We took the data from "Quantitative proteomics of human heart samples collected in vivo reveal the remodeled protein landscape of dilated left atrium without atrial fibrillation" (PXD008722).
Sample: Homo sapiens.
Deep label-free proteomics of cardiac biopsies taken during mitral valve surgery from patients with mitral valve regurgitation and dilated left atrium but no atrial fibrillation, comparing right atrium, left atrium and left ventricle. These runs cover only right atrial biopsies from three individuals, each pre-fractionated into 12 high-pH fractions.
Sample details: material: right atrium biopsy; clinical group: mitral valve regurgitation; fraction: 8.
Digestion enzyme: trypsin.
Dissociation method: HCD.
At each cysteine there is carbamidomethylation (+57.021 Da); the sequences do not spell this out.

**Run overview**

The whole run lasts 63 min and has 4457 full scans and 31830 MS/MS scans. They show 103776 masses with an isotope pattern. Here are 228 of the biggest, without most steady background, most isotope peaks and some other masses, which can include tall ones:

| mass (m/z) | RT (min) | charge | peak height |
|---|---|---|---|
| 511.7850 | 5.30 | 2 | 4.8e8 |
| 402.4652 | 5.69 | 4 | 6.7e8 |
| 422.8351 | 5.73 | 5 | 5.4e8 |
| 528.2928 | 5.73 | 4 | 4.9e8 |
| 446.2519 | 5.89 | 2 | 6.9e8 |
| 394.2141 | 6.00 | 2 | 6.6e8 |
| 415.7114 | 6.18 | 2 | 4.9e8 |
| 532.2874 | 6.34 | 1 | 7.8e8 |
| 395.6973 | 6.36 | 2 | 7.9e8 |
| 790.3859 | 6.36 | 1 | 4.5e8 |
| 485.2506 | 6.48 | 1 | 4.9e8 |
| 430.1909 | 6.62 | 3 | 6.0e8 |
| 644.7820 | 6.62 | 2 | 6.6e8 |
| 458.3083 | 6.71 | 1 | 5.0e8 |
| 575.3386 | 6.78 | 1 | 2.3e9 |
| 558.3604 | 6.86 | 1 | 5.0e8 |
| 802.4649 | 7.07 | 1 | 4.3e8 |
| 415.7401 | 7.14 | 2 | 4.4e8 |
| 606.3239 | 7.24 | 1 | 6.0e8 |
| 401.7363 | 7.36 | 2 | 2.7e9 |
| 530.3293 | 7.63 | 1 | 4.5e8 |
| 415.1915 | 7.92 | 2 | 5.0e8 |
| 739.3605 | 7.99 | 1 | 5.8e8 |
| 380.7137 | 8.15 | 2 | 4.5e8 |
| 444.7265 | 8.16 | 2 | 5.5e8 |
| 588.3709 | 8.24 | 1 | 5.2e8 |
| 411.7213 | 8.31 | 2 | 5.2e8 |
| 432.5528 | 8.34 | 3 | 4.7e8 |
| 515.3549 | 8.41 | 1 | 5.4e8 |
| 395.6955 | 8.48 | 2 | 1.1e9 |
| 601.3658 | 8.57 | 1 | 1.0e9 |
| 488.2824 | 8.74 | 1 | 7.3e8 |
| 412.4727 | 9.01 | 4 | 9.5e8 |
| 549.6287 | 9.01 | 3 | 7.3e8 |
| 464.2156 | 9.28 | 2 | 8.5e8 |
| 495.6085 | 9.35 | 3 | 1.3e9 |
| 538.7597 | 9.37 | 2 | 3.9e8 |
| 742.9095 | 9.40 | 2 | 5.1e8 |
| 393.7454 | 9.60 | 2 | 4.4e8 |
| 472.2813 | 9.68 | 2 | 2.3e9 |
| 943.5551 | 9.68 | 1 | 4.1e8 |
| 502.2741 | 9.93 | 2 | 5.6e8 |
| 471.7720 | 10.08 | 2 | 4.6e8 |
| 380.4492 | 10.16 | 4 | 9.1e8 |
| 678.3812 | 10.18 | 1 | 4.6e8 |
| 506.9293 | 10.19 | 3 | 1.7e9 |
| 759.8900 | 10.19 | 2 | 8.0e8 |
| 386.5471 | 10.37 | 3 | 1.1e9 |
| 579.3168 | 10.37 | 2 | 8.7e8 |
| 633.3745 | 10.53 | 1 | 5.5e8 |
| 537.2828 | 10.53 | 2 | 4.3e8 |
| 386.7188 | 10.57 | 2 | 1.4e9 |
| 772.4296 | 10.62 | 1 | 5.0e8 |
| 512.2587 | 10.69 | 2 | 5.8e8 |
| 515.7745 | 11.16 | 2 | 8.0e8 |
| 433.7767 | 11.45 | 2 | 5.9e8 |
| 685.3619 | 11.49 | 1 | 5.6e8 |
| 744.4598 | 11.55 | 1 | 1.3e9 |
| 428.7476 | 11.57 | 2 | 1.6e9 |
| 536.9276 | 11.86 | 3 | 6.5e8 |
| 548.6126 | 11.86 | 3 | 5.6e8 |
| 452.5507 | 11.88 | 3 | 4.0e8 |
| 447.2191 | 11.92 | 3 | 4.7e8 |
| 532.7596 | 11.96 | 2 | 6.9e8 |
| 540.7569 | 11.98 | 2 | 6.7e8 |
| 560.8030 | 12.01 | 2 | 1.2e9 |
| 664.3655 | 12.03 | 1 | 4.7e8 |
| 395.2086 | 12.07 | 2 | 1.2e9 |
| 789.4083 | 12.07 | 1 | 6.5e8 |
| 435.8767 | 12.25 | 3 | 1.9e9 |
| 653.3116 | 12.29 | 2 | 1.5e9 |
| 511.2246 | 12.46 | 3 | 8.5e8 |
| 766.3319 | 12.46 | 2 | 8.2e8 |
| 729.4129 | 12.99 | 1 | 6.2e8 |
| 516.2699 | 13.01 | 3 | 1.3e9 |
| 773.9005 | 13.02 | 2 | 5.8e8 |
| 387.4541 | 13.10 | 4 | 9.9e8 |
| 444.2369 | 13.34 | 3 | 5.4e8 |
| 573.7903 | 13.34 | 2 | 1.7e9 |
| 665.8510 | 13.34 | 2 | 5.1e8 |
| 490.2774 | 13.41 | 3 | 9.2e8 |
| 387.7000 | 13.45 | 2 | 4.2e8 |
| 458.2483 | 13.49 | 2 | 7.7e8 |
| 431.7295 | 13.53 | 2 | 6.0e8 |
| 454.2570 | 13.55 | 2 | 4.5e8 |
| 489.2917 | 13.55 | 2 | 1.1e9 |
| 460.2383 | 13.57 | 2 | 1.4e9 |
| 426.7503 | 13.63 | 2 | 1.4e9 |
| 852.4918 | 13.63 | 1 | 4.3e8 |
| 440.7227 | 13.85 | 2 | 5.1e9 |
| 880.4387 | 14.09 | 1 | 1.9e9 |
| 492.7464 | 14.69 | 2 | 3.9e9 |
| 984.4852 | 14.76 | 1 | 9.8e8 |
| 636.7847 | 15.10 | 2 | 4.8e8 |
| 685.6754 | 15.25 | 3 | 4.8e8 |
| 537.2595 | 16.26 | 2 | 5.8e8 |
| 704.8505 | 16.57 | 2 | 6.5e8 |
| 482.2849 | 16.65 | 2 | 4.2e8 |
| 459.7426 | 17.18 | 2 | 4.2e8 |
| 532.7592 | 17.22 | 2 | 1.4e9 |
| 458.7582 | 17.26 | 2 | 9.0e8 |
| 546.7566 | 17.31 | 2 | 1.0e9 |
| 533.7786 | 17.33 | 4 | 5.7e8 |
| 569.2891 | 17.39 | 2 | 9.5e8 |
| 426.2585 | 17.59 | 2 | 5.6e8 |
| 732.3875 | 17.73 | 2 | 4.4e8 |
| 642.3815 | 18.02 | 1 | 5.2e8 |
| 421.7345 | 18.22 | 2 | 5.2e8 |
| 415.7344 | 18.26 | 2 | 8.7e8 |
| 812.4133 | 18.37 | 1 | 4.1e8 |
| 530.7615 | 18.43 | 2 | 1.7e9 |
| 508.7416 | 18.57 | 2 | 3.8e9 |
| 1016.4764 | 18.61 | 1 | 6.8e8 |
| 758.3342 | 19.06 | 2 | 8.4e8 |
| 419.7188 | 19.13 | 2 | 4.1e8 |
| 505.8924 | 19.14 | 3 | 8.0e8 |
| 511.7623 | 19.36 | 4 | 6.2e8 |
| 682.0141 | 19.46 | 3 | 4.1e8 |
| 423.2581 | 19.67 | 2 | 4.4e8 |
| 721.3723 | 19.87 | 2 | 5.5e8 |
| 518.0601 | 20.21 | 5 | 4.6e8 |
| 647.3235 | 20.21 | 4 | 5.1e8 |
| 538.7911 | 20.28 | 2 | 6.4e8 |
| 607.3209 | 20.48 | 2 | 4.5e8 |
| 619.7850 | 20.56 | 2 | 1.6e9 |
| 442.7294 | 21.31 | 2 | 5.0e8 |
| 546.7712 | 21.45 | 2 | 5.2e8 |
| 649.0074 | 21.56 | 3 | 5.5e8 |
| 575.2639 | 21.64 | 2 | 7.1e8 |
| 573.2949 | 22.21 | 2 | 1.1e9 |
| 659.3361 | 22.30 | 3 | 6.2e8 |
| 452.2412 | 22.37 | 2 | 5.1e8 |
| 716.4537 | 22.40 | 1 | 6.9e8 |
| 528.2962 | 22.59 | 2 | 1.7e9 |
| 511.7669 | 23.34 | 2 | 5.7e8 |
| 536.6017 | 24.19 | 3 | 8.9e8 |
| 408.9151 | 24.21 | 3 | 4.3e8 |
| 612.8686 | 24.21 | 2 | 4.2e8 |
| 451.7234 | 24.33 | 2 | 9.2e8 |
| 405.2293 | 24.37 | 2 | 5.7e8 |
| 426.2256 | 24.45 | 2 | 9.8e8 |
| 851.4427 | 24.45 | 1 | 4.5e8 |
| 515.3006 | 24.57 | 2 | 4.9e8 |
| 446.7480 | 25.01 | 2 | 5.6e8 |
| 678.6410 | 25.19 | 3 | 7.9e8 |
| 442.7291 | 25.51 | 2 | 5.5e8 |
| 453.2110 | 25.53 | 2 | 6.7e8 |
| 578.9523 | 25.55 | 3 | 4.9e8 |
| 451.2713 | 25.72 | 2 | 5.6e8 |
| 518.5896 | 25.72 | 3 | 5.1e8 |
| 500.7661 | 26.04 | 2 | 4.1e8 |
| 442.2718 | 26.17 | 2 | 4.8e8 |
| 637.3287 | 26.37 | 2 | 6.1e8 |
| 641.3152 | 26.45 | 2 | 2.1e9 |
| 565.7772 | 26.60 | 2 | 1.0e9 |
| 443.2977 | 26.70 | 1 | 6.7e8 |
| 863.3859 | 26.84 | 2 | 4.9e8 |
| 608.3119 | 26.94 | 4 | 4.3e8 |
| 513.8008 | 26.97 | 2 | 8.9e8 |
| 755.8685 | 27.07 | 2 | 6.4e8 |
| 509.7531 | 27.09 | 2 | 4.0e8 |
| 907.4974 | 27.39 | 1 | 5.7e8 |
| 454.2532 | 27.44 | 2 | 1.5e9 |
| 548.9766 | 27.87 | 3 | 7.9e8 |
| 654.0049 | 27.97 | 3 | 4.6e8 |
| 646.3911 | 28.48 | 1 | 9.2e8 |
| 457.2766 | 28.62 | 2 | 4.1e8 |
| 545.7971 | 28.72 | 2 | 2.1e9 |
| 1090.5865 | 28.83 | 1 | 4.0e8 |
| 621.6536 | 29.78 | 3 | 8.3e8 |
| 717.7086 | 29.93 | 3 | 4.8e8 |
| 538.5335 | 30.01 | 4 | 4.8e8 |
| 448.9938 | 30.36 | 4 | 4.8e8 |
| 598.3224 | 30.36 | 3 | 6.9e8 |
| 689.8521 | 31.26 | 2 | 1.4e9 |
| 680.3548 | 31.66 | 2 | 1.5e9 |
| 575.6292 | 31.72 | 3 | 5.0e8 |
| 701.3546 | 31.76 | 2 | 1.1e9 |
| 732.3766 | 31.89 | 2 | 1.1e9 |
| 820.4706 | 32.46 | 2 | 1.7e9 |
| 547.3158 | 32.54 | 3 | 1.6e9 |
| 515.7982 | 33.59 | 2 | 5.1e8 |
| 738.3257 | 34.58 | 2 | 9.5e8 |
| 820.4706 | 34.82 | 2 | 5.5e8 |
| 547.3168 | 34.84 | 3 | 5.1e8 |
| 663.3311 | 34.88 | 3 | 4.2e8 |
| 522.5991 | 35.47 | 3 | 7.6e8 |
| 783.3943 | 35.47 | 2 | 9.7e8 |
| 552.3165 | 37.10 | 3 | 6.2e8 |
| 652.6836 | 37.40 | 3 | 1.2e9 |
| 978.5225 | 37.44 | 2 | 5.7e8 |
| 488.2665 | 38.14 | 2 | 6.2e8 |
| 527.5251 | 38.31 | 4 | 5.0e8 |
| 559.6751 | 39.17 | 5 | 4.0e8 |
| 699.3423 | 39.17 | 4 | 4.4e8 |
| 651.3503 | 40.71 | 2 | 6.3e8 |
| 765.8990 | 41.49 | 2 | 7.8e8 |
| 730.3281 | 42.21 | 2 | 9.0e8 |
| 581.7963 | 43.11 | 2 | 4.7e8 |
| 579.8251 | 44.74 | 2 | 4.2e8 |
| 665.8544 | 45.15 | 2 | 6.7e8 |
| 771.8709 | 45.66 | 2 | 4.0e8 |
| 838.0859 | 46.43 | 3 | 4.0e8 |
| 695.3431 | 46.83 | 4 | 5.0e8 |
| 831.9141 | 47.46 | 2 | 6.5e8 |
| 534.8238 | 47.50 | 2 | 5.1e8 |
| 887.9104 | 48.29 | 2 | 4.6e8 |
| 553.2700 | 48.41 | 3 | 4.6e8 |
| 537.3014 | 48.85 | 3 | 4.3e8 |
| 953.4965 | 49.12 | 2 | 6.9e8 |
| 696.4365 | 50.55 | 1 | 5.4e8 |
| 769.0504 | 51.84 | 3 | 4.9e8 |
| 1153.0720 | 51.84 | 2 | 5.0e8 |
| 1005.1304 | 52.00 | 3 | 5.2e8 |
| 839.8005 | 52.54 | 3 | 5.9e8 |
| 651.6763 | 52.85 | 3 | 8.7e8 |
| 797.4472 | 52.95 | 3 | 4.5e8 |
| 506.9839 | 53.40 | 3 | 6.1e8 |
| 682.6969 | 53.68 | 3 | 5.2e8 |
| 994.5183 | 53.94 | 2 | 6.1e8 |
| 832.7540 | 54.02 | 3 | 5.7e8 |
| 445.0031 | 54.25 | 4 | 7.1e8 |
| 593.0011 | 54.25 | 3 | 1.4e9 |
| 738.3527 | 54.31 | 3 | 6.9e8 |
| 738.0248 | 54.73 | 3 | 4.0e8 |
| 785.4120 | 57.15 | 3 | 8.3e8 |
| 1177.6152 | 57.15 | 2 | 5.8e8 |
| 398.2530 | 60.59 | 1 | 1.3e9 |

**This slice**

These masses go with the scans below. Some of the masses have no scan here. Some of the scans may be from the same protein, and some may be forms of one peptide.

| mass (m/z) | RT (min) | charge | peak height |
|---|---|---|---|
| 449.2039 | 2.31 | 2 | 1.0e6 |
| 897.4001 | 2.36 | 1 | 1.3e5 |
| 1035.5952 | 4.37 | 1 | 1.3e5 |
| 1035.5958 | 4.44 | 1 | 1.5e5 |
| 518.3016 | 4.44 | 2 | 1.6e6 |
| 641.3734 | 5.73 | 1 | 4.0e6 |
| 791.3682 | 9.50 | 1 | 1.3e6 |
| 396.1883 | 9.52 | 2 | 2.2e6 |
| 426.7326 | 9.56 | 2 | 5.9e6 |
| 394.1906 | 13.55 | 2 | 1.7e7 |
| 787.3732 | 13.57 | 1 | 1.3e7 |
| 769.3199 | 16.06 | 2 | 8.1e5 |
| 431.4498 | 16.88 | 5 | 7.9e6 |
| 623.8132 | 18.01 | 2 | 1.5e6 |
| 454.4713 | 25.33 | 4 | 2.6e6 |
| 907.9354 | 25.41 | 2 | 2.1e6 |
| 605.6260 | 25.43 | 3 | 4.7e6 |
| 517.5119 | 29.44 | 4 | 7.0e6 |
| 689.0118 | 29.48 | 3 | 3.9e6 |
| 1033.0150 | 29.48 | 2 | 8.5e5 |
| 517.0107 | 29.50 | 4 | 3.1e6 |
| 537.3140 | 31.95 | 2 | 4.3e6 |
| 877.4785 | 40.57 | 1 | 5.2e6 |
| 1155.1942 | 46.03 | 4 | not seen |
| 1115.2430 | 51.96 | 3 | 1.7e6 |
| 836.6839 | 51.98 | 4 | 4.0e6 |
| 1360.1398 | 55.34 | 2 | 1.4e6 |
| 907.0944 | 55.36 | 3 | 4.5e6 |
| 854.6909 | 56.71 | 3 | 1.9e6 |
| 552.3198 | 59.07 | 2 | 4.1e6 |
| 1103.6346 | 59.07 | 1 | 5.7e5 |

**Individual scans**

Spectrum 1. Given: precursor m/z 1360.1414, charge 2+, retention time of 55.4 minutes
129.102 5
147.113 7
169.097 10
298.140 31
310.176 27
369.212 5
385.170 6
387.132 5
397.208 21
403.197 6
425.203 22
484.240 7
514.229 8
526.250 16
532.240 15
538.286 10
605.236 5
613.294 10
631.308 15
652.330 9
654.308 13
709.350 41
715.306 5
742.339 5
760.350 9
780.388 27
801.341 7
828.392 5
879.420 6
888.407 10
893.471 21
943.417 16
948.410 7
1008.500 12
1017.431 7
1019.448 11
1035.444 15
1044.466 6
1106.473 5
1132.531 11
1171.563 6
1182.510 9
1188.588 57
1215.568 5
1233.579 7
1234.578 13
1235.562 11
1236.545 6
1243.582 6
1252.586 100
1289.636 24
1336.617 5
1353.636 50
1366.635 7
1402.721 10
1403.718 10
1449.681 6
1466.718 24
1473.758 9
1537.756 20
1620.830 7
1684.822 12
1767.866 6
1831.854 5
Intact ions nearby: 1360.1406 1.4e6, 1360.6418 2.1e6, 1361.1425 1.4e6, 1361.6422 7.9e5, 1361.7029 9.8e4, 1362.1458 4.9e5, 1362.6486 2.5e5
Top hit: FSPAEVEQM[+15.9949]FALTPM[+15.9949]DLAGNIDYK (prob. 0.99)
From: Myosin regulatory light chain 2, atrial isoform (MYL7, Q01449)
What each peak is: 129.102: y1-H2O, 147.113: y1, 169.097: internal PA, 298.140: internal PAE, 310.176: y2, 385.170: internal SPAE, 397.208: internal PAEV, 403.197: b4, 425.203: y3, 514.229: b5-H2O, 526.250: internal PAEVE, 532.240: b5, 538.286: y4, 613.294: b6-H2O, 631.308: b6, 652.330: y5, 654.308: internal PAEVEQ, 709.350: y6, 742.339: b7-H2O, 760.350: b7, 780.388: y7, 888.407: b8, 893.471: y8, 1008.500: y9, 1017.431: b9-H2O, 1035.444: b9, 1182.510: b10, 1188.588: y11-CH4SO, 1234.578: y11-H2O, 1252.586: y11, 1289.636: y12-CH4SO, 1336.617: y12-NH3, 1353.636: y12, 1366.635: b12, 1402.721: y13-CH4SO, 1403.718: y13-CH4SO iso1, 1449.681: b13-H2O, 1466.718: y13, 1473.758: y14-CH4SO, 1537.756: y14, 1620.830: y15-CH4SO, 1684.822: y15, 1767.866: y16-CH4SO, 1831.854: y16

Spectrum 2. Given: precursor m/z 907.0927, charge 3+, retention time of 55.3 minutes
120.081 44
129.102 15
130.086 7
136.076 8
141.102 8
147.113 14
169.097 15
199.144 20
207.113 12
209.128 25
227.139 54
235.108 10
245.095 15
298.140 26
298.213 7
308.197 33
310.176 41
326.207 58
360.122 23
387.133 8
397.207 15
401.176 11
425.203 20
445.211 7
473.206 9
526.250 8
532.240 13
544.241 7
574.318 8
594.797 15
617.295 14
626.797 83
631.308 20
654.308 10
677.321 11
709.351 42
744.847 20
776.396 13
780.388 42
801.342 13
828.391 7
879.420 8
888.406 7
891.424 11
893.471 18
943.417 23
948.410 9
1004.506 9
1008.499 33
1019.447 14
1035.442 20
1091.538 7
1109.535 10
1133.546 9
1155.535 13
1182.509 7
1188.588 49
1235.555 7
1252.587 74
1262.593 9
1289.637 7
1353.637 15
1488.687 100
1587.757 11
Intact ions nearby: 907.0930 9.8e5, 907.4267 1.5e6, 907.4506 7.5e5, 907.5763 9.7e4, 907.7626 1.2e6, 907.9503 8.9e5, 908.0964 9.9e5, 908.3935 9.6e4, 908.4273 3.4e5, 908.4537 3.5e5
Same neutral mass as scan 1, at another charge and at about the same time. The peaks in common include scan 1's y2, y3, y6, y7, y8, y9, y11 and y12.
Top hit: FSPAEVEQM[+15.9949]FALTPM[+15.9949]DLAGNIDYK (prob. 0.99)
From: Myosin regulatory light chain 2, atrial isoform (MYL7, Q01449)
What each peak is: 120.081: imm. F, 129.102: y1-H2O, 130.086: y1-NH3, 136.076: imm. Y, 141.102: internal PA-CO, 147.113: y1, 169.097: internal PA, 207.113: a2, 235.108: b2, 245.095: internal PM[+15.9949], 298.140: internal PAE, 310.176: y2, 360.122: internal PM[+15.9949]D, 397.207: internal PAEV, 425.203: y3, 473.206: internal PM[+15.9949]DL, 526.250: internal PAEVE, 532.240: b5, 544.241: internal PM[+15.9949]DLA, 594.797: y11-CH4SO^2+, 626.797: y11^2+, 631.308: b6, 654.308: internal PAEVEQ, 677.321: y12^2+, 709.351: y6, 780.388: y7, 888.406: b8, 893.471: y8, 1008.499: y9, 1035.442: b9, 1091.538: y10-CH4SO, 1155.535: y10, 1182.509: b10, 1188.588: y11-CH4SO, 1252.587: y11, 1289.637: y12-CH4SO, 1353.637: y12

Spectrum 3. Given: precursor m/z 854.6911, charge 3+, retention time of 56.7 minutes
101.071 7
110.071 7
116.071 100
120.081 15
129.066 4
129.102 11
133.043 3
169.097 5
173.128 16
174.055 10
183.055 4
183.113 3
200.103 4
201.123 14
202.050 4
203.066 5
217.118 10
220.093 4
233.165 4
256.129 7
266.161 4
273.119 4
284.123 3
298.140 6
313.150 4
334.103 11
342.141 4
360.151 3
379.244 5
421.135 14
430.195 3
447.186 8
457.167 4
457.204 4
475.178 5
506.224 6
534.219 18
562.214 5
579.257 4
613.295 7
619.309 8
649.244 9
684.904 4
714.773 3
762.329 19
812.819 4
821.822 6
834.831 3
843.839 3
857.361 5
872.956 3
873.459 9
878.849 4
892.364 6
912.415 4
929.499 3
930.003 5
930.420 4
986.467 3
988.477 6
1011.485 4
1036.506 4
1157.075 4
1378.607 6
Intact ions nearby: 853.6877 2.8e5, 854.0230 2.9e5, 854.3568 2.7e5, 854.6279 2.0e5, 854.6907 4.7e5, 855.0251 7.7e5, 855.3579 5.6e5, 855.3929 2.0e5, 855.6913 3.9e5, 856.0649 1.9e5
Top hit: unknown

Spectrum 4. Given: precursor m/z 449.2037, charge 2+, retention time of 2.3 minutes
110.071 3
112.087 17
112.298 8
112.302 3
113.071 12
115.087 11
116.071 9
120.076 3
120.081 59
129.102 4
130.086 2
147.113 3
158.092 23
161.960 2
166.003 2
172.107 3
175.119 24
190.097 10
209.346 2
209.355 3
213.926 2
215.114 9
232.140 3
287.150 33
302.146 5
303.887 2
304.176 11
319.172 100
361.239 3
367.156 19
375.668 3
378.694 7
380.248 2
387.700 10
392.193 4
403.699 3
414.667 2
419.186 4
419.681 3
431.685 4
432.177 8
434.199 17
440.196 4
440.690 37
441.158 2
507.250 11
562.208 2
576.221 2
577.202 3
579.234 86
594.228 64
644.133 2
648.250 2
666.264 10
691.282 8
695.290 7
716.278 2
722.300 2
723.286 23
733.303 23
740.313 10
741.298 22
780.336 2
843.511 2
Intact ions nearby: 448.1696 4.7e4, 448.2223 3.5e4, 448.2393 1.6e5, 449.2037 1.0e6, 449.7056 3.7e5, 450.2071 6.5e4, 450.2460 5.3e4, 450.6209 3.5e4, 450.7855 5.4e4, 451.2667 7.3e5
Top hit: FRCDSGR (prob. 0.99)
From: Complement component C6 (C6, P13671)
What each peak is: 112.087: imm. R-NH3, 120.081: imm. F, 158.092: y1-NH3, 175.119: y1, 215.114: y2-NH3, 232.140: y2, 287.150: b2-NH3, 302.146: y3-NH3, 304.176: b2, 319.172: y3, 367.156: y6-NH3^2+, 375.668: y6^2+, 434.199: y4, 440.196: p-H2O^2+, 440.690: p-NH3^2+, 562.208: b4-NH3, 576.221: y5-H2O, 577.202: y5-NH3, 579.234: b4, 594.228: y5, 648.250: b5-H2O, 666.264: b5, 695.290: a6, 723.286: b6, 733.303: y6-NH3

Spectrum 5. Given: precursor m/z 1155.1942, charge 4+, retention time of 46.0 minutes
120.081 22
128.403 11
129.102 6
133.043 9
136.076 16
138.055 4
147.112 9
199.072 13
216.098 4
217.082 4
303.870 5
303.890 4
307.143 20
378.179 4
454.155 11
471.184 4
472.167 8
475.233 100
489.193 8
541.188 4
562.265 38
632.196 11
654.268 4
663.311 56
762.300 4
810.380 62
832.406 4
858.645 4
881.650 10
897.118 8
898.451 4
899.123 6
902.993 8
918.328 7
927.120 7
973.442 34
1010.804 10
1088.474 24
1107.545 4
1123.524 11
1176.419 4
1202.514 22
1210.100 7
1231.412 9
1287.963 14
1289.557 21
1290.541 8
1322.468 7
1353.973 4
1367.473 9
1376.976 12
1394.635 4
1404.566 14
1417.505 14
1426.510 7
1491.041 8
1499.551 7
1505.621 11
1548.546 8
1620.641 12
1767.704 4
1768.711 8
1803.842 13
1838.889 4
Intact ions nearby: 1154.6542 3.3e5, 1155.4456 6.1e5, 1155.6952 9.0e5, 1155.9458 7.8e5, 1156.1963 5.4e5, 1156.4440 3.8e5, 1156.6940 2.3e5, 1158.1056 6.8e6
Top hit: QSGSECICM[+15.9949]SPEEDCSHHSEDLCVFDTDSNDYFTSPACK (prob. 0.90)
From: Complement component C6 (C6, P13671)
What each peak is: 120.081: imm. F, 129.102: y1-H2O, 133.043: imm. C(cam), 136.076: imm. Y, 147.112: y1, 199.072: b2-NH3, 216.098: b2, 217.082: internal SE, 307.143: y2, 378.179: y3, 471.184: b5-H2O, 472.167: b5-NH3, 475.233: y4, 489.193: b5, 562.265: y5, 632.196: b6-NH3, 663.311: y6, 762.300: b7, 810.380: y7, 973.442: y8, 1088.474: y9, 1202.514: y10, 1231.412: b21-NH3^2+, 1287.963: b22-NH3^2+, 1289.557: y11, 1367.473: b23-H2O^2+, 1404.566: y12, 1417.505: b24-NH3^2+, 1491.041: b25-NH3^2+, 1499.551: b25^2+, 1505.621: y13, 1548.546: b26-NH3^2+, 1620.641: y14, 1767.704: y15, 1768.711: y15 iso1

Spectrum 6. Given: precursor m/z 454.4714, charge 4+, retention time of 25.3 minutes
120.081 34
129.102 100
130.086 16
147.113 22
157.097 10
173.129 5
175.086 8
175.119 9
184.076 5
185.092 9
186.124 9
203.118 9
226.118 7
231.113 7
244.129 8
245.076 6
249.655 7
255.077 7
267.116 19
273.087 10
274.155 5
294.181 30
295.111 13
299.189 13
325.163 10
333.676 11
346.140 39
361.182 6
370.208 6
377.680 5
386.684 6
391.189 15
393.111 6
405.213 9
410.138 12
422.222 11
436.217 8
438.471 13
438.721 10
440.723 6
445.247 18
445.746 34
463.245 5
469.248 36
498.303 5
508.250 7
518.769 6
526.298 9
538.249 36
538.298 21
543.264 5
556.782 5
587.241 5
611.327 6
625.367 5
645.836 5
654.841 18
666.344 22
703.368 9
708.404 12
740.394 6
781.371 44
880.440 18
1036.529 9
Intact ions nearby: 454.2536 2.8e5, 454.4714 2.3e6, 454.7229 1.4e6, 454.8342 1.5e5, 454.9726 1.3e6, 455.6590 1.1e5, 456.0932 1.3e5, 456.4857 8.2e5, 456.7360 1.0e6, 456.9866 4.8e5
Top hit: M[+15.9949]FDPSGKGVVN[+0.9840]KDEFK (prob. 0.99)
From: Myosin regulatory light chain 2, atrial isoform (MYL7, Q01449)
What each peak is: 120.081: imm. F, 129.102: y1-H2O, 130.086: y1-NH3, 147.113: y1, 157.097: internal GV, 185.092: internal PS, 186.124: internal GK, 231.113: b2-CH4SO, 244.129: internal N[+0.9840]K, 245.076: internal DE, 267.116: a2, 294.181: y2, 295.111: b2, 325.163: y5-NH3^2+, 333.676: y5^2+, 346.140: b3-CH4SO, 370.208: internal PSGK, 391.189: y6^2+, 405.213: y3-H2O, 410.138: b3, 438.471: p-CH4SO^4+, 438.721: p-CH4SO^4+ iso1, 440.723: y7^2+, 469.248: y13^3+, 518.769: y9^2+, 526.298: internal PSGKGV, 538.249: y4, 587.241: b6-CH4SO, 611.327: y11^2+, 645.836: y12-H2O^2+, 654.841: y12^2+, 666.344: y5, 703.368: y13^2+, 781.371: y6, 880.440: y7, 1036.529: y9

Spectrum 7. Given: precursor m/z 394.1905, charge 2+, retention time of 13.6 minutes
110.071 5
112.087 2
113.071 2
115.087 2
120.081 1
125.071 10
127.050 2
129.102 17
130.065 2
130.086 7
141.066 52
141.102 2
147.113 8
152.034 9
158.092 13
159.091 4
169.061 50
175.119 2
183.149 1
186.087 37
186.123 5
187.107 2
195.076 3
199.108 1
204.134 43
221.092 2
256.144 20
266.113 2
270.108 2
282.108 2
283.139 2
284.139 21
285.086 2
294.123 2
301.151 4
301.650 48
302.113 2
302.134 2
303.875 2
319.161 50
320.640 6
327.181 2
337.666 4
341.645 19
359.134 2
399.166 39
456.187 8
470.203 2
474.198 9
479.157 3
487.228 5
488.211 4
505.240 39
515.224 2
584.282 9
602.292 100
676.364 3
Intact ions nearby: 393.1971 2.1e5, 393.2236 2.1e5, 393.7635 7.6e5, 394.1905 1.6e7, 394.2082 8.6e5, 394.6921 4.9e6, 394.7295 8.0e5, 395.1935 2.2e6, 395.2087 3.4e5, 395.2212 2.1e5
Top hit: ANPWDGK (prob. 0.99)
From: Aflatoxin B1 aldehyde reductase member 2 (AKR7A2, O43488)
What each peak is: 129.102: y1-H2O, 130.086: y1-NH3, 147.113: y1, 158.092: a2, 159.091: imm. W, 169.061: b2-NH3, 186.087: b2, 186.123: y2-H2O, 187.107: y2-NH3, 204.134: y2, 256.144: internal PW-CO, 266.113: b3-NH3, 283.139: b3, 284.139: internal PW, 301.151: y3-H2O, 301.650: y5^2+, 302.113: internal WD, 302.134: y3-NH3, 319.161: y3, 359.134: internal WDG, 399.166: internal PWD, 456.187: internal PWDG, 487.228: y4-H2O, 488.211: y4-NH3, 505.240: y4, 584.282: y5-H2O, 602.292: y5

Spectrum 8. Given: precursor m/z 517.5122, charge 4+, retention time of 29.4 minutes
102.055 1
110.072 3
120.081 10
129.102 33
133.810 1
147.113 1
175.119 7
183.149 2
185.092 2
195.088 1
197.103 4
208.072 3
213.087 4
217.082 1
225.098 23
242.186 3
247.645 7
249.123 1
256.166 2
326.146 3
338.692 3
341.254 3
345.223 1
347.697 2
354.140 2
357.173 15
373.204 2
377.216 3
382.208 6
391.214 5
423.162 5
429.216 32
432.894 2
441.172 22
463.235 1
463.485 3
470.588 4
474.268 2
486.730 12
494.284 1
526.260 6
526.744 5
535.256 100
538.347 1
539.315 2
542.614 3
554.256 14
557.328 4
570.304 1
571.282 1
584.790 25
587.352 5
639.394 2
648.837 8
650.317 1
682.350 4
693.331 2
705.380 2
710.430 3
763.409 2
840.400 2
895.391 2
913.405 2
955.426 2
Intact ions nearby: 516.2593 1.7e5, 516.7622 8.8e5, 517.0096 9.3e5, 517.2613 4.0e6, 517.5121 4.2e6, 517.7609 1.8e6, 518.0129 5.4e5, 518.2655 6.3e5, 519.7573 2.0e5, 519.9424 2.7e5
Top hit: TKM[+15.9949]SSVFEDQNAATHLIR selected as M+3 (prob. 0.75)
From: [Pyruvate dehydrogenase [acetyl-transferring]]-phosphatase 1, mitochondrial (PDP1, Q9P0J1), if the peptide is right
What each peak is: 102.055: imm. E, 110.072: imm. H, 120.081: imm. F, 175.119: y1, 538.347: y4, 639.394: y5, 650.317: b6, 710.430: y6

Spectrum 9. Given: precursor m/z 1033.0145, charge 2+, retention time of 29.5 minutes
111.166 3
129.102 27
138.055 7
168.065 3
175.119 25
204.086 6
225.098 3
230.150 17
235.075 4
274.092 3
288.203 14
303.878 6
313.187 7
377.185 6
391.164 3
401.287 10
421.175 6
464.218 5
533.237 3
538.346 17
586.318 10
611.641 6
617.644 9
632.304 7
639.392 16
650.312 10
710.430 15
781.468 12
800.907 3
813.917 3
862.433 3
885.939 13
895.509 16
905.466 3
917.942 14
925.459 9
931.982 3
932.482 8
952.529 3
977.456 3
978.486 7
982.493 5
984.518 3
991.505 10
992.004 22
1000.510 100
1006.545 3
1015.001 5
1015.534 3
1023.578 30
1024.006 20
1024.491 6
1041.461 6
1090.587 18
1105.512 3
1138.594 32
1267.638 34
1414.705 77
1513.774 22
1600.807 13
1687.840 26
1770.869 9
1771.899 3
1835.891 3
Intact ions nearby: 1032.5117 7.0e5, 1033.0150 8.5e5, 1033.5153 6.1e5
Top hit: TKM[+15.9949]SSVFEDQNAATHLIR selected as M+1 (prob. 0.99)
From: [Pyruvate dehydrogenase [acetyl-transferring]]-phosphatase 1, mitochondrial (PDP1, Q9P0J1)
What each peak is: 175.119: y1, 230.150: b2, 235.075: internal M[+15.9949]S, 288.203: y2, 313.187: b3-CH4SO, 377.185: b3, 401.287: y3, 421.175: internal M[+15.9949]SSV, 464.218: b4, 533.237: b5-H2O, 538.346: y4, 586.318: b6-CH4SO, 632.304: b6-H2O, 639.392: y5, 650.312: b6, 710.430: y6, 781.468: y7, 800.907: y14^2+, 862.433: b8-CH4SO, 885.939: y16-CH4SO^2+, 895.509: y8, 917.942: y16^2+, 977.456: b9-CH4SO, 1000.510: p-CH4SO^2+, 1006.545: y9-NH3, 1023.578: y9, 1024.006: p-NH3^2+, 1041.461: b9, 1105.512: b10-CH4SO, 1138.594: y10, 1267.638: y11, 1414.705: y12, 1513.774: y13, 1600.807: y14, 1687.840: y15, 1770.869: y16-CH4SO

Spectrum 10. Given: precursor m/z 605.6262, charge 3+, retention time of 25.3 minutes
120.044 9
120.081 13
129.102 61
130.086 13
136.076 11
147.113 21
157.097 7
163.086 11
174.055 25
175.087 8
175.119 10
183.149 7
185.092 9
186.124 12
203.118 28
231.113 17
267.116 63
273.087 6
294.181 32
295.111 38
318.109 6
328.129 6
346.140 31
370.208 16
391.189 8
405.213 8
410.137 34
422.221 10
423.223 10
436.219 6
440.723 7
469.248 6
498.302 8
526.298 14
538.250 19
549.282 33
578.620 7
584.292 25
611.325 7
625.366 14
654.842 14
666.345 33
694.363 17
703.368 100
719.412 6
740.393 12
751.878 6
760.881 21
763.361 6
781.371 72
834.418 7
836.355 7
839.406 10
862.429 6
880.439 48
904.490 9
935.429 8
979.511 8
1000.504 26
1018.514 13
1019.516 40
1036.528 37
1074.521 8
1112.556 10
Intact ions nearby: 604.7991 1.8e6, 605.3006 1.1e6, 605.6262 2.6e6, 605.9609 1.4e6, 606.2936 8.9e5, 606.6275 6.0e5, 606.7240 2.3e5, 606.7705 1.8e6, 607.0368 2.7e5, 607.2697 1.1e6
The same neutral mass as scan 6, in a different charge state and at about the same time. Recurring here: that scan's y6^2+, y7, y7^2+, y9, y11^2+, y12^2+, y13^2+ and y13^3+.
Top hit: M[+15.9949]FDPSGKGVVN[+0.9840]KDEFK (prob. 0.99)
From: Myosin regulatory light chain 2, atrial isoform (MYL7, Q01449)
What each peak is: 120.081: imm. F, 129.102: y1-H2O, 130.086: y1-NH3, 147.113: y1, 157.097: internal GV, 185.092: internal PS, 186.124: internal GK, 231.113: b2-CH4SO, 267.116: a2, 294.181: y2, 295.111: b2, 346.140: b3-CH4SO, 370.208: internal PSGK, 391.189: y6^2+, 405.213: y3-H2O, 410.137: b3, 423.223: y3, 440.723: y7^2+, 469.248: y13^3+, 526.298: internal PSGKGV, 538.250: y4, 584.292: p-CH4SO^3+, 611.325: y11^2+, 654.842: y12^2+, 666.345: y5, 694.363: y13-H2O^2+, 703.368: y13^2+, 751.878: y14-H2O^2+, 760.881: y14^2+, 763.361: y6-H2O, 781.371: y6, 834.418: y15^2+, 836.355: b8, 862.429: y7-H2O, 880.439: y7, 935.429: b9, 979.511: y8, 1018.514: y9-H2O, 1036.528: y9

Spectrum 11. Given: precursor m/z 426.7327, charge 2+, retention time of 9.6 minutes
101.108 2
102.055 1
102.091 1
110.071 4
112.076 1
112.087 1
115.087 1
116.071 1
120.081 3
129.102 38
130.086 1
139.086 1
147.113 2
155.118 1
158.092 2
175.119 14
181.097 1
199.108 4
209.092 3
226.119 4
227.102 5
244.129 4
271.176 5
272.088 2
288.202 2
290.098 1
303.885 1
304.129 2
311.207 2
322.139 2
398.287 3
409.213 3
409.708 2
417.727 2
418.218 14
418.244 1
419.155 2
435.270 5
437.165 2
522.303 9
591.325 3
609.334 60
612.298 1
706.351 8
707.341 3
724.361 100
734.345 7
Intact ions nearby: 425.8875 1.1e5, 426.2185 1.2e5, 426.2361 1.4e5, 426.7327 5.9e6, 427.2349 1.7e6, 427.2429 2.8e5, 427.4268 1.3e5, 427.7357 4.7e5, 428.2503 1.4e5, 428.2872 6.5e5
Top hit: KDSSFIR (prob. 0.99)
From: Complement component C6 (C6, P13671)
What each peak is: 101.108: a1, 112.087: imm. R-NH3, 120.081: imm. F, 158.092: y1-NH3, 175.119: y1, 226.119: b2-H2O, 227.102: b2-NH3, 244.129: b2, 271.176: y2-NH3, 272.088: internal DSS-H2O, 288.202: y2, 290.098: internal DSS, 304.129: internal SSF-H2O, 322.139: internal SSF, 417.727: p-H2O^2+, 418.218: p-NH3^2+, 418.244: y3-NH3, 435.270: y3, 437.165: internal DSSF, 522.303: y4, 591.325: y5-H2O, 609.334: y5, 706.351: y6-H2O, 707.341: y6-NH3, 724.361: y6

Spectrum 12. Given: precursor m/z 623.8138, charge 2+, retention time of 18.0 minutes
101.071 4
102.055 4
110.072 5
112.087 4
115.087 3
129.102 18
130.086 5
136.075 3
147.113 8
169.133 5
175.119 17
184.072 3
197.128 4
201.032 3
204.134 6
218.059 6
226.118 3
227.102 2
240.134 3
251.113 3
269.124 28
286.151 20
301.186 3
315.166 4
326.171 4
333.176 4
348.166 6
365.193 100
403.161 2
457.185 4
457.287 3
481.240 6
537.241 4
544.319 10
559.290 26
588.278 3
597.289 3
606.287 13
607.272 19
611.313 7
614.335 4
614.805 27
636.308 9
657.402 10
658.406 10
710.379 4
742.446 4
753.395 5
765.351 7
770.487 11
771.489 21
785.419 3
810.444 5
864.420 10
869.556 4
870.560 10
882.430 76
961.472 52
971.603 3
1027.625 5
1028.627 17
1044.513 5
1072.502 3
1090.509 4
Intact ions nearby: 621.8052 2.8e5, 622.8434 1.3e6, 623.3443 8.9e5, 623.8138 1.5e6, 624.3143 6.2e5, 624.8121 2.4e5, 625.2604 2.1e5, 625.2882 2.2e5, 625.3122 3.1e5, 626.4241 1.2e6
Top hit: ERPVEVGDW[+3.9949]R (prob. 0.90)
From: Troponin I, slow skeletal muscle (TNNI1, P19237)
What each peak is: 102.055: a1, 112.087: imm. R-NH3, 169.133: internal PV-CO, 175.119: y1, 197.128: internal PV, 269.124: b2-NH3, 286.151: b2, 326.171: internal PVE, 348.166: y2-NH3, 365.193: y2, 481.240: y8^2+, 537.241: y4, 559.290: y9^2+, 597.289: internal PVEVGD, 611.313: b5, 614.805: p-H2O^2+, 636.308: y5, 710.379: b6, 765.351: y6, 864.420: y7, 882.430: b8, 961.472: y8, 1044.513: a9, 1072.502: b9

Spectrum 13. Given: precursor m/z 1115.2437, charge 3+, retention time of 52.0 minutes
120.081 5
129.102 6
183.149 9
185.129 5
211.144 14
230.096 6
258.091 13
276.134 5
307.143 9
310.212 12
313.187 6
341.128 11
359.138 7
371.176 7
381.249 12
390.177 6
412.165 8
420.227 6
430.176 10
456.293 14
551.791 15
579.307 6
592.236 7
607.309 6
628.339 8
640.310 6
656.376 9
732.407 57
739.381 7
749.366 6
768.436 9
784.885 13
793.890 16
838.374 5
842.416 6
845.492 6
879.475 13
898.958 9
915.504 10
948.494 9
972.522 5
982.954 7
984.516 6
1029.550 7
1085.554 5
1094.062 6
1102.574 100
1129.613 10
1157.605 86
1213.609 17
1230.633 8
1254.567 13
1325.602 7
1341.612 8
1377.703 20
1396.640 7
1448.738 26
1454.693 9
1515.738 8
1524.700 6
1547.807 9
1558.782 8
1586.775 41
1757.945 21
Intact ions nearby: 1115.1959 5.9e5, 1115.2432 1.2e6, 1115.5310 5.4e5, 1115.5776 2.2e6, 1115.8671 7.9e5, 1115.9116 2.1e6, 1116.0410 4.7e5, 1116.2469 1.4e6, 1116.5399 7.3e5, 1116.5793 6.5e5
Top hit: SVLRPSQFGGQPCTAPLVAFQPCIPSKLCK (prob. 0.99)
From: Complement component C6 (C6, P13671)
What each peak is: 120.081: imm. F, 129.102: y1-H2O, 183.149: internal PL-CO, 211.144: internal PL, 230.096: internal PC-CO, 258.091: internal PC, 276.134: internal QF, 307.143: y2, 310.212: internal PLV, 313.187: internal PSK, 341.128: internal PCT-H2O, 359.138: internal PCT, 371.176: internal PCI, 381.249: internal APLV, 390.177: internal QFGG, 420.227: y3, 430.176: internal PCTA, 456.293: b4, 551.791: y9^2+, 579.307: b11^2+, 607.309: y10-NH3^2+, 640.310: internal PCTAPL, 656.376: internal PLVAFQ, 732.407: y6, 749.366: b14-H2O^2+, 768.436: b7, 784.885: b15-H2O^2+, 793.890: b15^2+, 842.416: b16^2+, 845.492: y7, 879.475: y15^2+, 898.958: b17^2+, 915.504: b8, 948.494: b18^2+, 972.522: b9, 1029.550: b10, 1085.554: y9-NH3, 1094.062: y19^2+, 1102.574: y9, 1129.613: a11, 1157.605: b11, 1213.609: y10-NH3, 1230.633: y10, 1377.703: y11, 1448.738: y12, 1515.738: b14, 1547.807: y13, 1558.782: a15, 1586.775: b15, 1757.945: y15

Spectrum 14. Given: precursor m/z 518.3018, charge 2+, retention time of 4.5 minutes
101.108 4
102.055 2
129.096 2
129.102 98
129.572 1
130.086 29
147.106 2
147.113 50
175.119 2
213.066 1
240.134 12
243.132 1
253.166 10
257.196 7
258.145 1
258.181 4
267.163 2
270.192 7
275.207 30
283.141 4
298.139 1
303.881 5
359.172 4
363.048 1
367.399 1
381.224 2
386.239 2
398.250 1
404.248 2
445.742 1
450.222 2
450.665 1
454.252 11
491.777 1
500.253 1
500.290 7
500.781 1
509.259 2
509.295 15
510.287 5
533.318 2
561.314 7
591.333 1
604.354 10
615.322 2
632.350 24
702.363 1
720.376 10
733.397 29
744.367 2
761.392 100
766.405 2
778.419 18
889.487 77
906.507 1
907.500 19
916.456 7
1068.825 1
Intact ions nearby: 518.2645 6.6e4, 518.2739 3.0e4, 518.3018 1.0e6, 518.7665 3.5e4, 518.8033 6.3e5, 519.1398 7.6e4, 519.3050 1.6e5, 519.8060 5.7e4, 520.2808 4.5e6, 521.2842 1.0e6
Top hit: LRQYAEKK (prob. 0.99)
From: Elongation factor 1-delta (EEF1D, P29692)
What each peak is: 101.108: imm. K, 102.055: imm. E, 129.102: y1-H2O, 130.086: y1-NH3, 147.113: y1, 240.134: internal EK-H2O, 253.166: b2-NH3, 257.196: y2-H2O, 258.145: internal EK, 258.181: y2-NH3, 270.192: b2, 275.207: y2, 381.224: b3-NH3, 386.239: y3-H2O, 398.250: b3, 404.248: y3, 509.295: p-H2O^2+, 533.318: a4, 561.314: b4, 604.354: a5, 615.322: b5-NH3, 632.350: b5, 733.397: a6, 744.367: b6-NH3, 761.392: b6, 766.405: y6, 889.487: b7

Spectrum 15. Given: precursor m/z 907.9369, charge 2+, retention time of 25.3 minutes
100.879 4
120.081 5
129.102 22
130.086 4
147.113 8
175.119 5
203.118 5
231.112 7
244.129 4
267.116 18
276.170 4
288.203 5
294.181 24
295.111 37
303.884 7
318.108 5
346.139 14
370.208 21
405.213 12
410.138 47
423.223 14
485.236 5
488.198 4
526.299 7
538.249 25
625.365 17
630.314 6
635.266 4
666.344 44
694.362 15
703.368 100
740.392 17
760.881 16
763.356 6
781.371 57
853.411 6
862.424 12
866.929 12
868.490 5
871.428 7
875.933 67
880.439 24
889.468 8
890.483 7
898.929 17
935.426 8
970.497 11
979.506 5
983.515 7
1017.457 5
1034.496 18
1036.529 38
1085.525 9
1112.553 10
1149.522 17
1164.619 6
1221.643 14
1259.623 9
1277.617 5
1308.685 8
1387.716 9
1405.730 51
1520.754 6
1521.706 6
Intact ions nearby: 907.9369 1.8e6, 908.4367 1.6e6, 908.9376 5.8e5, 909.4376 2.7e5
The same neutral mass as scan 10, in a different charge state and at about the same time. Recurring here: scan 10's y4, y5, y6, y7, y8, y9, y13^2+ and y14^2+.
Top hit: M[+15.9949]FDPSGKGVVN[+0.9840]KDEFK (prob. 0.99)
From: Myosin regulatory light chain 2, atrial isoform (MYL7, Q01449)
What each peak is: 120.081: imm. F, 129.102: y1-H2O, 130.086: y1-NH3, 147.113: y1, 231.112: b2-CH4SO, 244.129: internal N[+0.9840]K, 267.116: a2, 276.170: y2-H2O, 294.181: y2, 295.111: b2, 346.139: b3-CH4SO, 370.208: internal PSGK, 405.213: y3-H2O, 410.138: b3, 423.223: y3, 488.198: internal N[+0.9840]KDE, 526.299: internal PSGKGV, 538.249: y4, 666.344: y5, 694.362: y13-H2O^2+, 703.368: y13^2+, 760.881: y14^2+, 763.356: y6-H2O, 781.371: y6, 862.424: y7-H2O, 871.428: b9-CH4SO, 875.933: p-CH4SO^2+, 880.439: y7, 898.929: p-H2O^2+, 935.426: b9, 970.497: b10-CH4SO, 979.506: y8, 1034.496: b10, 1036.529: y9, 1085.525: b11-CH4SO, 1149.522: b11, 1164.619: y10, 1221.643: y11, 1277.617: b12, 1308.685: y12, 1387.716: y13-H2O, 1405.730: y13, 1520.754: y14

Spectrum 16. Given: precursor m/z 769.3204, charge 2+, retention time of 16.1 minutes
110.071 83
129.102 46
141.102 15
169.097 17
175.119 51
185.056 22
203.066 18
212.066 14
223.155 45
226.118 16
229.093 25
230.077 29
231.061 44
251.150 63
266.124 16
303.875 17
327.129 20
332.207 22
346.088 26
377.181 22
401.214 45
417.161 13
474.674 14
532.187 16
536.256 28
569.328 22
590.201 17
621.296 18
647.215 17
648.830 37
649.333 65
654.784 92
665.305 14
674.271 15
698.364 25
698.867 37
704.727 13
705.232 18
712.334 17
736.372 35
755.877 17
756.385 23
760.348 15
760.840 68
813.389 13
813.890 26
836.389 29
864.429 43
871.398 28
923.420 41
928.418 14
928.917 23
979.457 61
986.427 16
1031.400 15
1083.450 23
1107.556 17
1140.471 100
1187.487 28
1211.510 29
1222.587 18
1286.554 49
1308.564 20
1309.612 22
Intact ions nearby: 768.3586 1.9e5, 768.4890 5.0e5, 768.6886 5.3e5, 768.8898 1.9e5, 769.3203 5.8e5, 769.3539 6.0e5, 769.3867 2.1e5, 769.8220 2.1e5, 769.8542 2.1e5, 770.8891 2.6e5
Top hit: DNPAGCSGSAGYPER (prob. 0.99)
From: NHS-like protein 2 (NHSL2, Q5HYW2)
What each peak is: 175.119: y1, 212.066: b2-H2O, 226.118: internal PAG, 230.077: b2, 327.129: b3, 401.214: y3, 621.296: y5, 654.784: y13^2+, 836.389: y8, 923.420: y9, 1083.450: y10, 1140.471: y11, 1211.510: y12, 1308.564: y13

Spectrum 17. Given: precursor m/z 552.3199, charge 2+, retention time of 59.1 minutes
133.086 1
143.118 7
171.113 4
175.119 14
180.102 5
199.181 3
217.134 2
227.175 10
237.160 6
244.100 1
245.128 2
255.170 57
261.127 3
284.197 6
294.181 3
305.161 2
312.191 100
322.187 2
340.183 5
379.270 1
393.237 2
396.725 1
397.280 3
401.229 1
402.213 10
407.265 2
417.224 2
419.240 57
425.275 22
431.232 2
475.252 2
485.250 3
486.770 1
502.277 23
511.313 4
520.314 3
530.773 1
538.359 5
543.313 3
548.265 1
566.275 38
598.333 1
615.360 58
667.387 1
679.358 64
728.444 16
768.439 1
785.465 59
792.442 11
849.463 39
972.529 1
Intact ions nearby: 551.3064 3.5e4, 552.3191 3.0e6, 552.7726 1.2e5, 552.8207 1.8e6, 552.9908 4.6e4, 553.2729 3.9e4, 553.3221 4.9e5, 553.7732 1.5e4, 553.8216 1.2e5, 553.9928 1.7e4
Top hit: [+27.9949]-LLGLLM[+15.9949]PFR (prob. 0.85)
From: [Pyruvate dehydrogenase [acetyl-transferring]]-phosphatase 1, mitochondrial (PDP1, Q9P0J1)
What each peak is: 143.118: internal LG-CO, 171.113: internal LG, 175.119: y1, 217.134: internal PF-CO, 227.175: a2, 237.160: b2-H2O, 245.128: internal PF, 255.170: b2, 261.127: internal LM[+15.9949], 284.197: a3, 294.181: b3-H2O, 305.161: y2-NH3, 312.191: b3, 322.187: y2, 340.183: y5^2+, 396.725: y6^2+, 397.280: a4, 401.229: y3-H2O, 402.213: y3-NH3, 407.265: b4-H2O, 419.240: y3, 425.275: b4, 431.232: internal GLLM[+15.9949], 502.277: y4-CH4SO, 520.314: p-CH4SO^2+, 538.359: b5, 543.313: p-H2O^2+, 548.265: y4-H2O, 566.275: y4, 615.360: y5-CH4SO, 667.387: b6-H2O, 679.358: y5, 728.444: y6-CH4SO, 785.465: y7-CH4SO, 792.442: y6, 849.463: y7

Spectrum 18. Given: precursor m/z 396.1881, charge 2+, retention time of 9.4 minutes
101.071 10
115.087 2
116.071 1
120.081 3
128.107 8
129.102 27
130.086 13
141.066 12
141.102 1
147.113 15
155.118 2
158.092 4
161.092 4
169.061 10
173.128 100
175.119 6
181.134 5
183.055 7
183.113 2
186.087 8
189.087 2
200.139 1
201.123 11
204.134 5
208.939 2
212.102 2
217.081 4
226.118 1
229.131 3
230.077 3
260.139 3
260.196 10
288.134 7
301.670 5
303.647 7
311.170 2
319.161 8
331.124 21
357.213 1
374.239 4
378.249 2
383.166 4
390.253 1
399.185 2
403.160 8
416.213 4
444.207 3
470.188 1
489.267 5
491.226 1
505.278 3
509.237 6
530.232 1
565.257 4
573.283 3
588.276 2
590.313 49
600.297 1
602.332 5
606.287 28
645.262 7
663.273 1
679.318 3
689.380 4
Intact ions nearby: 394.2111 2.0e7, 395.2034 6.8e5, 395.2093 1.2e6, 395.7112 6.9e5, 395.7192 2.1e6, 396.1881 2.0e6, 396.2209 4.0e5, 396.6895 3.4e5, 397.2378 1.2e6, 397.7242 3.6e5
Against scan 7, this peptide measures about 4.00 Da heavier. Recurring here: scan 7's b2, y1, y2 and y3. Moved by the same mass, divided by the ion's charge: scan 7's y4 to 509.237, y5 to 606.287, y5^2+ to 303.647.
Top hit: ANPW[+3.9949]DGK (prob. 0.90)
From: Aflatoxin B1 aldehyde reductase member 2 (AKR7A2, O43488)
What each peak is: 129.102: y1-H2O, 130.086: y1-NH3, 147.113: y1, 158.092: a2, 169.061: b2-NH3, 186.087: b2, 204.134: y2, 303.647: y5^2+, 319.161: y3, 403.160: internal PW[+3.9949]D, 491.226: y4-H2O, 509.237: y4, 588.276: y5-H2O, 606.287: y5, 645.262: b6

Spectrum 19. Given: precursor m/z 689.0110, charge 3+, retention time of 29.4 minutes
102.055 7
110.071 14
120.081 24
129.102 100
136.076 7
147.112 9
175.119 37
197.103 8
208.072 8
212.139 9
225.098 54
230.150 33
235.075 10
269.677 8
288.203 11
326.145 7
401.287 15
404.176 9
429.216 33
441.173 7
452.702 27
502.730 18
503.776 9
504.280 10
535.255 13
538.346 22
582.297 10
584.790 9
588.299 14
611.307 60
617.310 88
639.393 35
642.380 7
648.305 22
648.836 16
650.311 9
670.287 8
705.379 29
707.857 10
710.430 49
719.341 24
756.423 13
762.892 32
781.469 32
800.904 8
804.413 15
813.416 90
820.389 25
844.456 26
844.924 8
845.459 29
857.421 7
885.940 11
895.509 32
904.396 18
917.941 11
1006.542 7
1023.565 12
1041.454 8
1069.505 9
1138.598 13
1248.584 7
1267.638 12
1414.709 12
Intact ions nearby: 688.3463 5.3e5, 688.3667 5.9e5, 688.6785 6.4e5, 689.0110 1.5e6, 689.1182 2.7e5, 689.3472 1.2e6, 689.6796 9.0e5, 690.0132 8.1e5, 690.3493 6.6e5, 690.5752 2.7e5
Top hit: TKM[+15.9949]SSVFEDQNAATHLIR selected as M+1 (prob. 0.99)
From: [Pyruvate dehydrogenase [acetyl-transferring]]-phosphatase 1, mitochondrial (PDP1, Q9P0J1)
What each peak is: 102.055: imm. E, 110.071: imm. H, 120.081: imm. F, 175.119: y1, 212.139: b2-H2O, 230.150: b2, 269.677: y4^2+, 288.203: y2, 401.287: y3, 503.776: y9-NH3^2+, 504.280: y9-NH3^2+ iso1, 538.346: y4, 639.393: y5, 650.311: b6, 707.857: y12^2+, 710.430: y6, 781.469: y7, 800.904: y14^2+, 885.940: y16-CH4SO^2+, 895.509: y8, 917.941: y16^2+, 1006.542: y9-NH3, 1023.565: y9, 1041.454: b9, 1138.598: y10, 1267.638: y11, 1414.709: y12

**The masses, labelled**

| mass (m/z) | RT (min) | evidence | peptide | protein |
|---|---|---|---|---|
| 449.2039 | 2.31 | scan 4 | FRCDSGR | C6 |
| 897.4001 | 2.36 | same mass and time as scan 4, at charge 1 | FRCDSGR | C6 |
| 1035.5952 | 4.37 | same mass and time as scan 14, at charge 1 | LRQYAEKK | EEF1D |
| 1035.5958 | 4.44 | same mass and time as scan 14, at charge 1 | LRQYAEKK | EEF1D |
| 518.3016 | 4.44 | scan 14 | LRQYAEKK | EEF1D |
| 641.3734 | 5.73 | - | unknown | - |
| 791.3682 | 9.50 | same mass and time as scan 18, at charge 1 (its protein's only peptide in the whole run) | ANPW[+3.9949]DGK | AKR7A2 (rests on one peptide) |
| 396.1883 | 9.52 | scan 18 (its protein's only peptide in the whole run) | ANPW[+3.9949]DGK | AKR7A2 (rests on one peptide) |
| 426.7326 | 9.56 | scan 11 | KDSSFIR | C6 |
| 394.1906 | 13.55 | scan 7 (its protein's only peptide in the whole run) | ANPWDGK | AKR7A2 (rests on one peptide) |
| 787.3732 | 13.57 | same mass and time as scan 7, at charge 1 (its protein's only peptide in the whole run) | ANPWDGK | AKR7A2 (rests on one peptide) |
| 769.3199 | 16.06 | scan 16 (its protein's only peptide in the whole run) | DNPAGCSGSAGYPER | NHSL2 (rests on one peptide) |
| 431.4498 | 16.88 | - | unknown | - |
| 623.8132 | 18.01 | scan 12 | ERPVEVGDW[+3.9949]R | TNNI1 |
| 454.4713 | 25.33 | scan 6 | M[+15.9949]FDPSGKGVVN[+0.9840]KDEFK | MYL7 |
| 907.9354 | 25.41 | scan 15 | M[+15.9949]FDPSGKGVVN[+0.9840]KDEFK | MYL7 |
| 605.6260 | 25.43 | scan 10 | M[+15.9949]FDPSGKGVVN[+0.9840]KDEFK | MYL7 |
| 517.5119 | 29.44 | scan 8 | TKM[+15.9949]SSVFEDQNAATHLIR selected as M+3 (uncertain) | PDP1, if the peptide is right |
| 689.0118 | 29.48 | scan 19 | TKM[+15.9949]SSVFEDQNAATHLIR selected as M+1 | PDP1 |
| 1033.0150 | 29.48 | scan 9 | TKM[+15.9949]SSVFEDQNAATHLIR selected as M+1 | PDP1 |
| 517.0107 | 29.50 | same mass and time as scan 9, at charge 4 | TKM[+15.9949]SSVFEDQNAATHLIR selected as M+1 | PDP1 |
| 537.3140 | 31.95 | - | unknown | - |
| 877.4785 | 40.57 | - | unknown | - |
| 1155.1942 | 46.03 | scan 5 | QSGSECICM[+15.9949]SPEEDCSHHSEDLCVFDTDSNDYFTSPACK | C6 |
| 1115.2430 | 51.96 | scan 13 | SVLRPSQFGGQPCTAPLVAFQPCIPSKLCK | C6 |
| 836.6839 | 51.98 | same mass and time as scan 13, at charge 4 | SVLRPSQFGGQPCTAPLVAFQPCIPSKLCK | C6 |
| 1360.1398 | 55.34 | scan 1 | FSPAEVEQM[+15.9949]FALTPM[+15.9949]DLAGNIDYK | MYL7 |
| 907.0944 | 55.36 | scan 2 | FSPAEVEQM[+15.9949]FALTPM[+15.9949]DLAGNIDYK | MYL7 |
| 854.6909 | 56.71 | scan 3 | unknown | - |
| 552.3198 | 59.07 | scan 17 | [+27.9949]-LLGLLM[+15.9949]PFR | PDP1 |
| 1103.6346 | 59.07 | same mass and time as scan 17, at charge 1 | [+27.9949]-LLGLLM[+15.9949]PFR | PDP1 |

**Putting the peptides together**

- Scans 1, 2, 6, 10 and 15: 2 peptides of Myosin regulatory light chain 2, atrial isoform (MYL7, Q01449). These scans cover residues 113-128 and 138-161 of its 175 residues.
- Scans 4, 5, 11 and 13: 4 peptides of Complement component C6 (C6, P13671). These scans cover residues 105-134, 144-150, 309-315 and 779-817 of its 934 residues.
- Scans 9, 17 and 19: 2 peptides of [Pyruvate dehydrogenase [acetyl-transferring]]-phosphatase 1, mitochondrial (PDP1, Q9P0J1). These scans cover residues 343-351 and 467-484 of its 537 residues. Scan 8 may belong here too.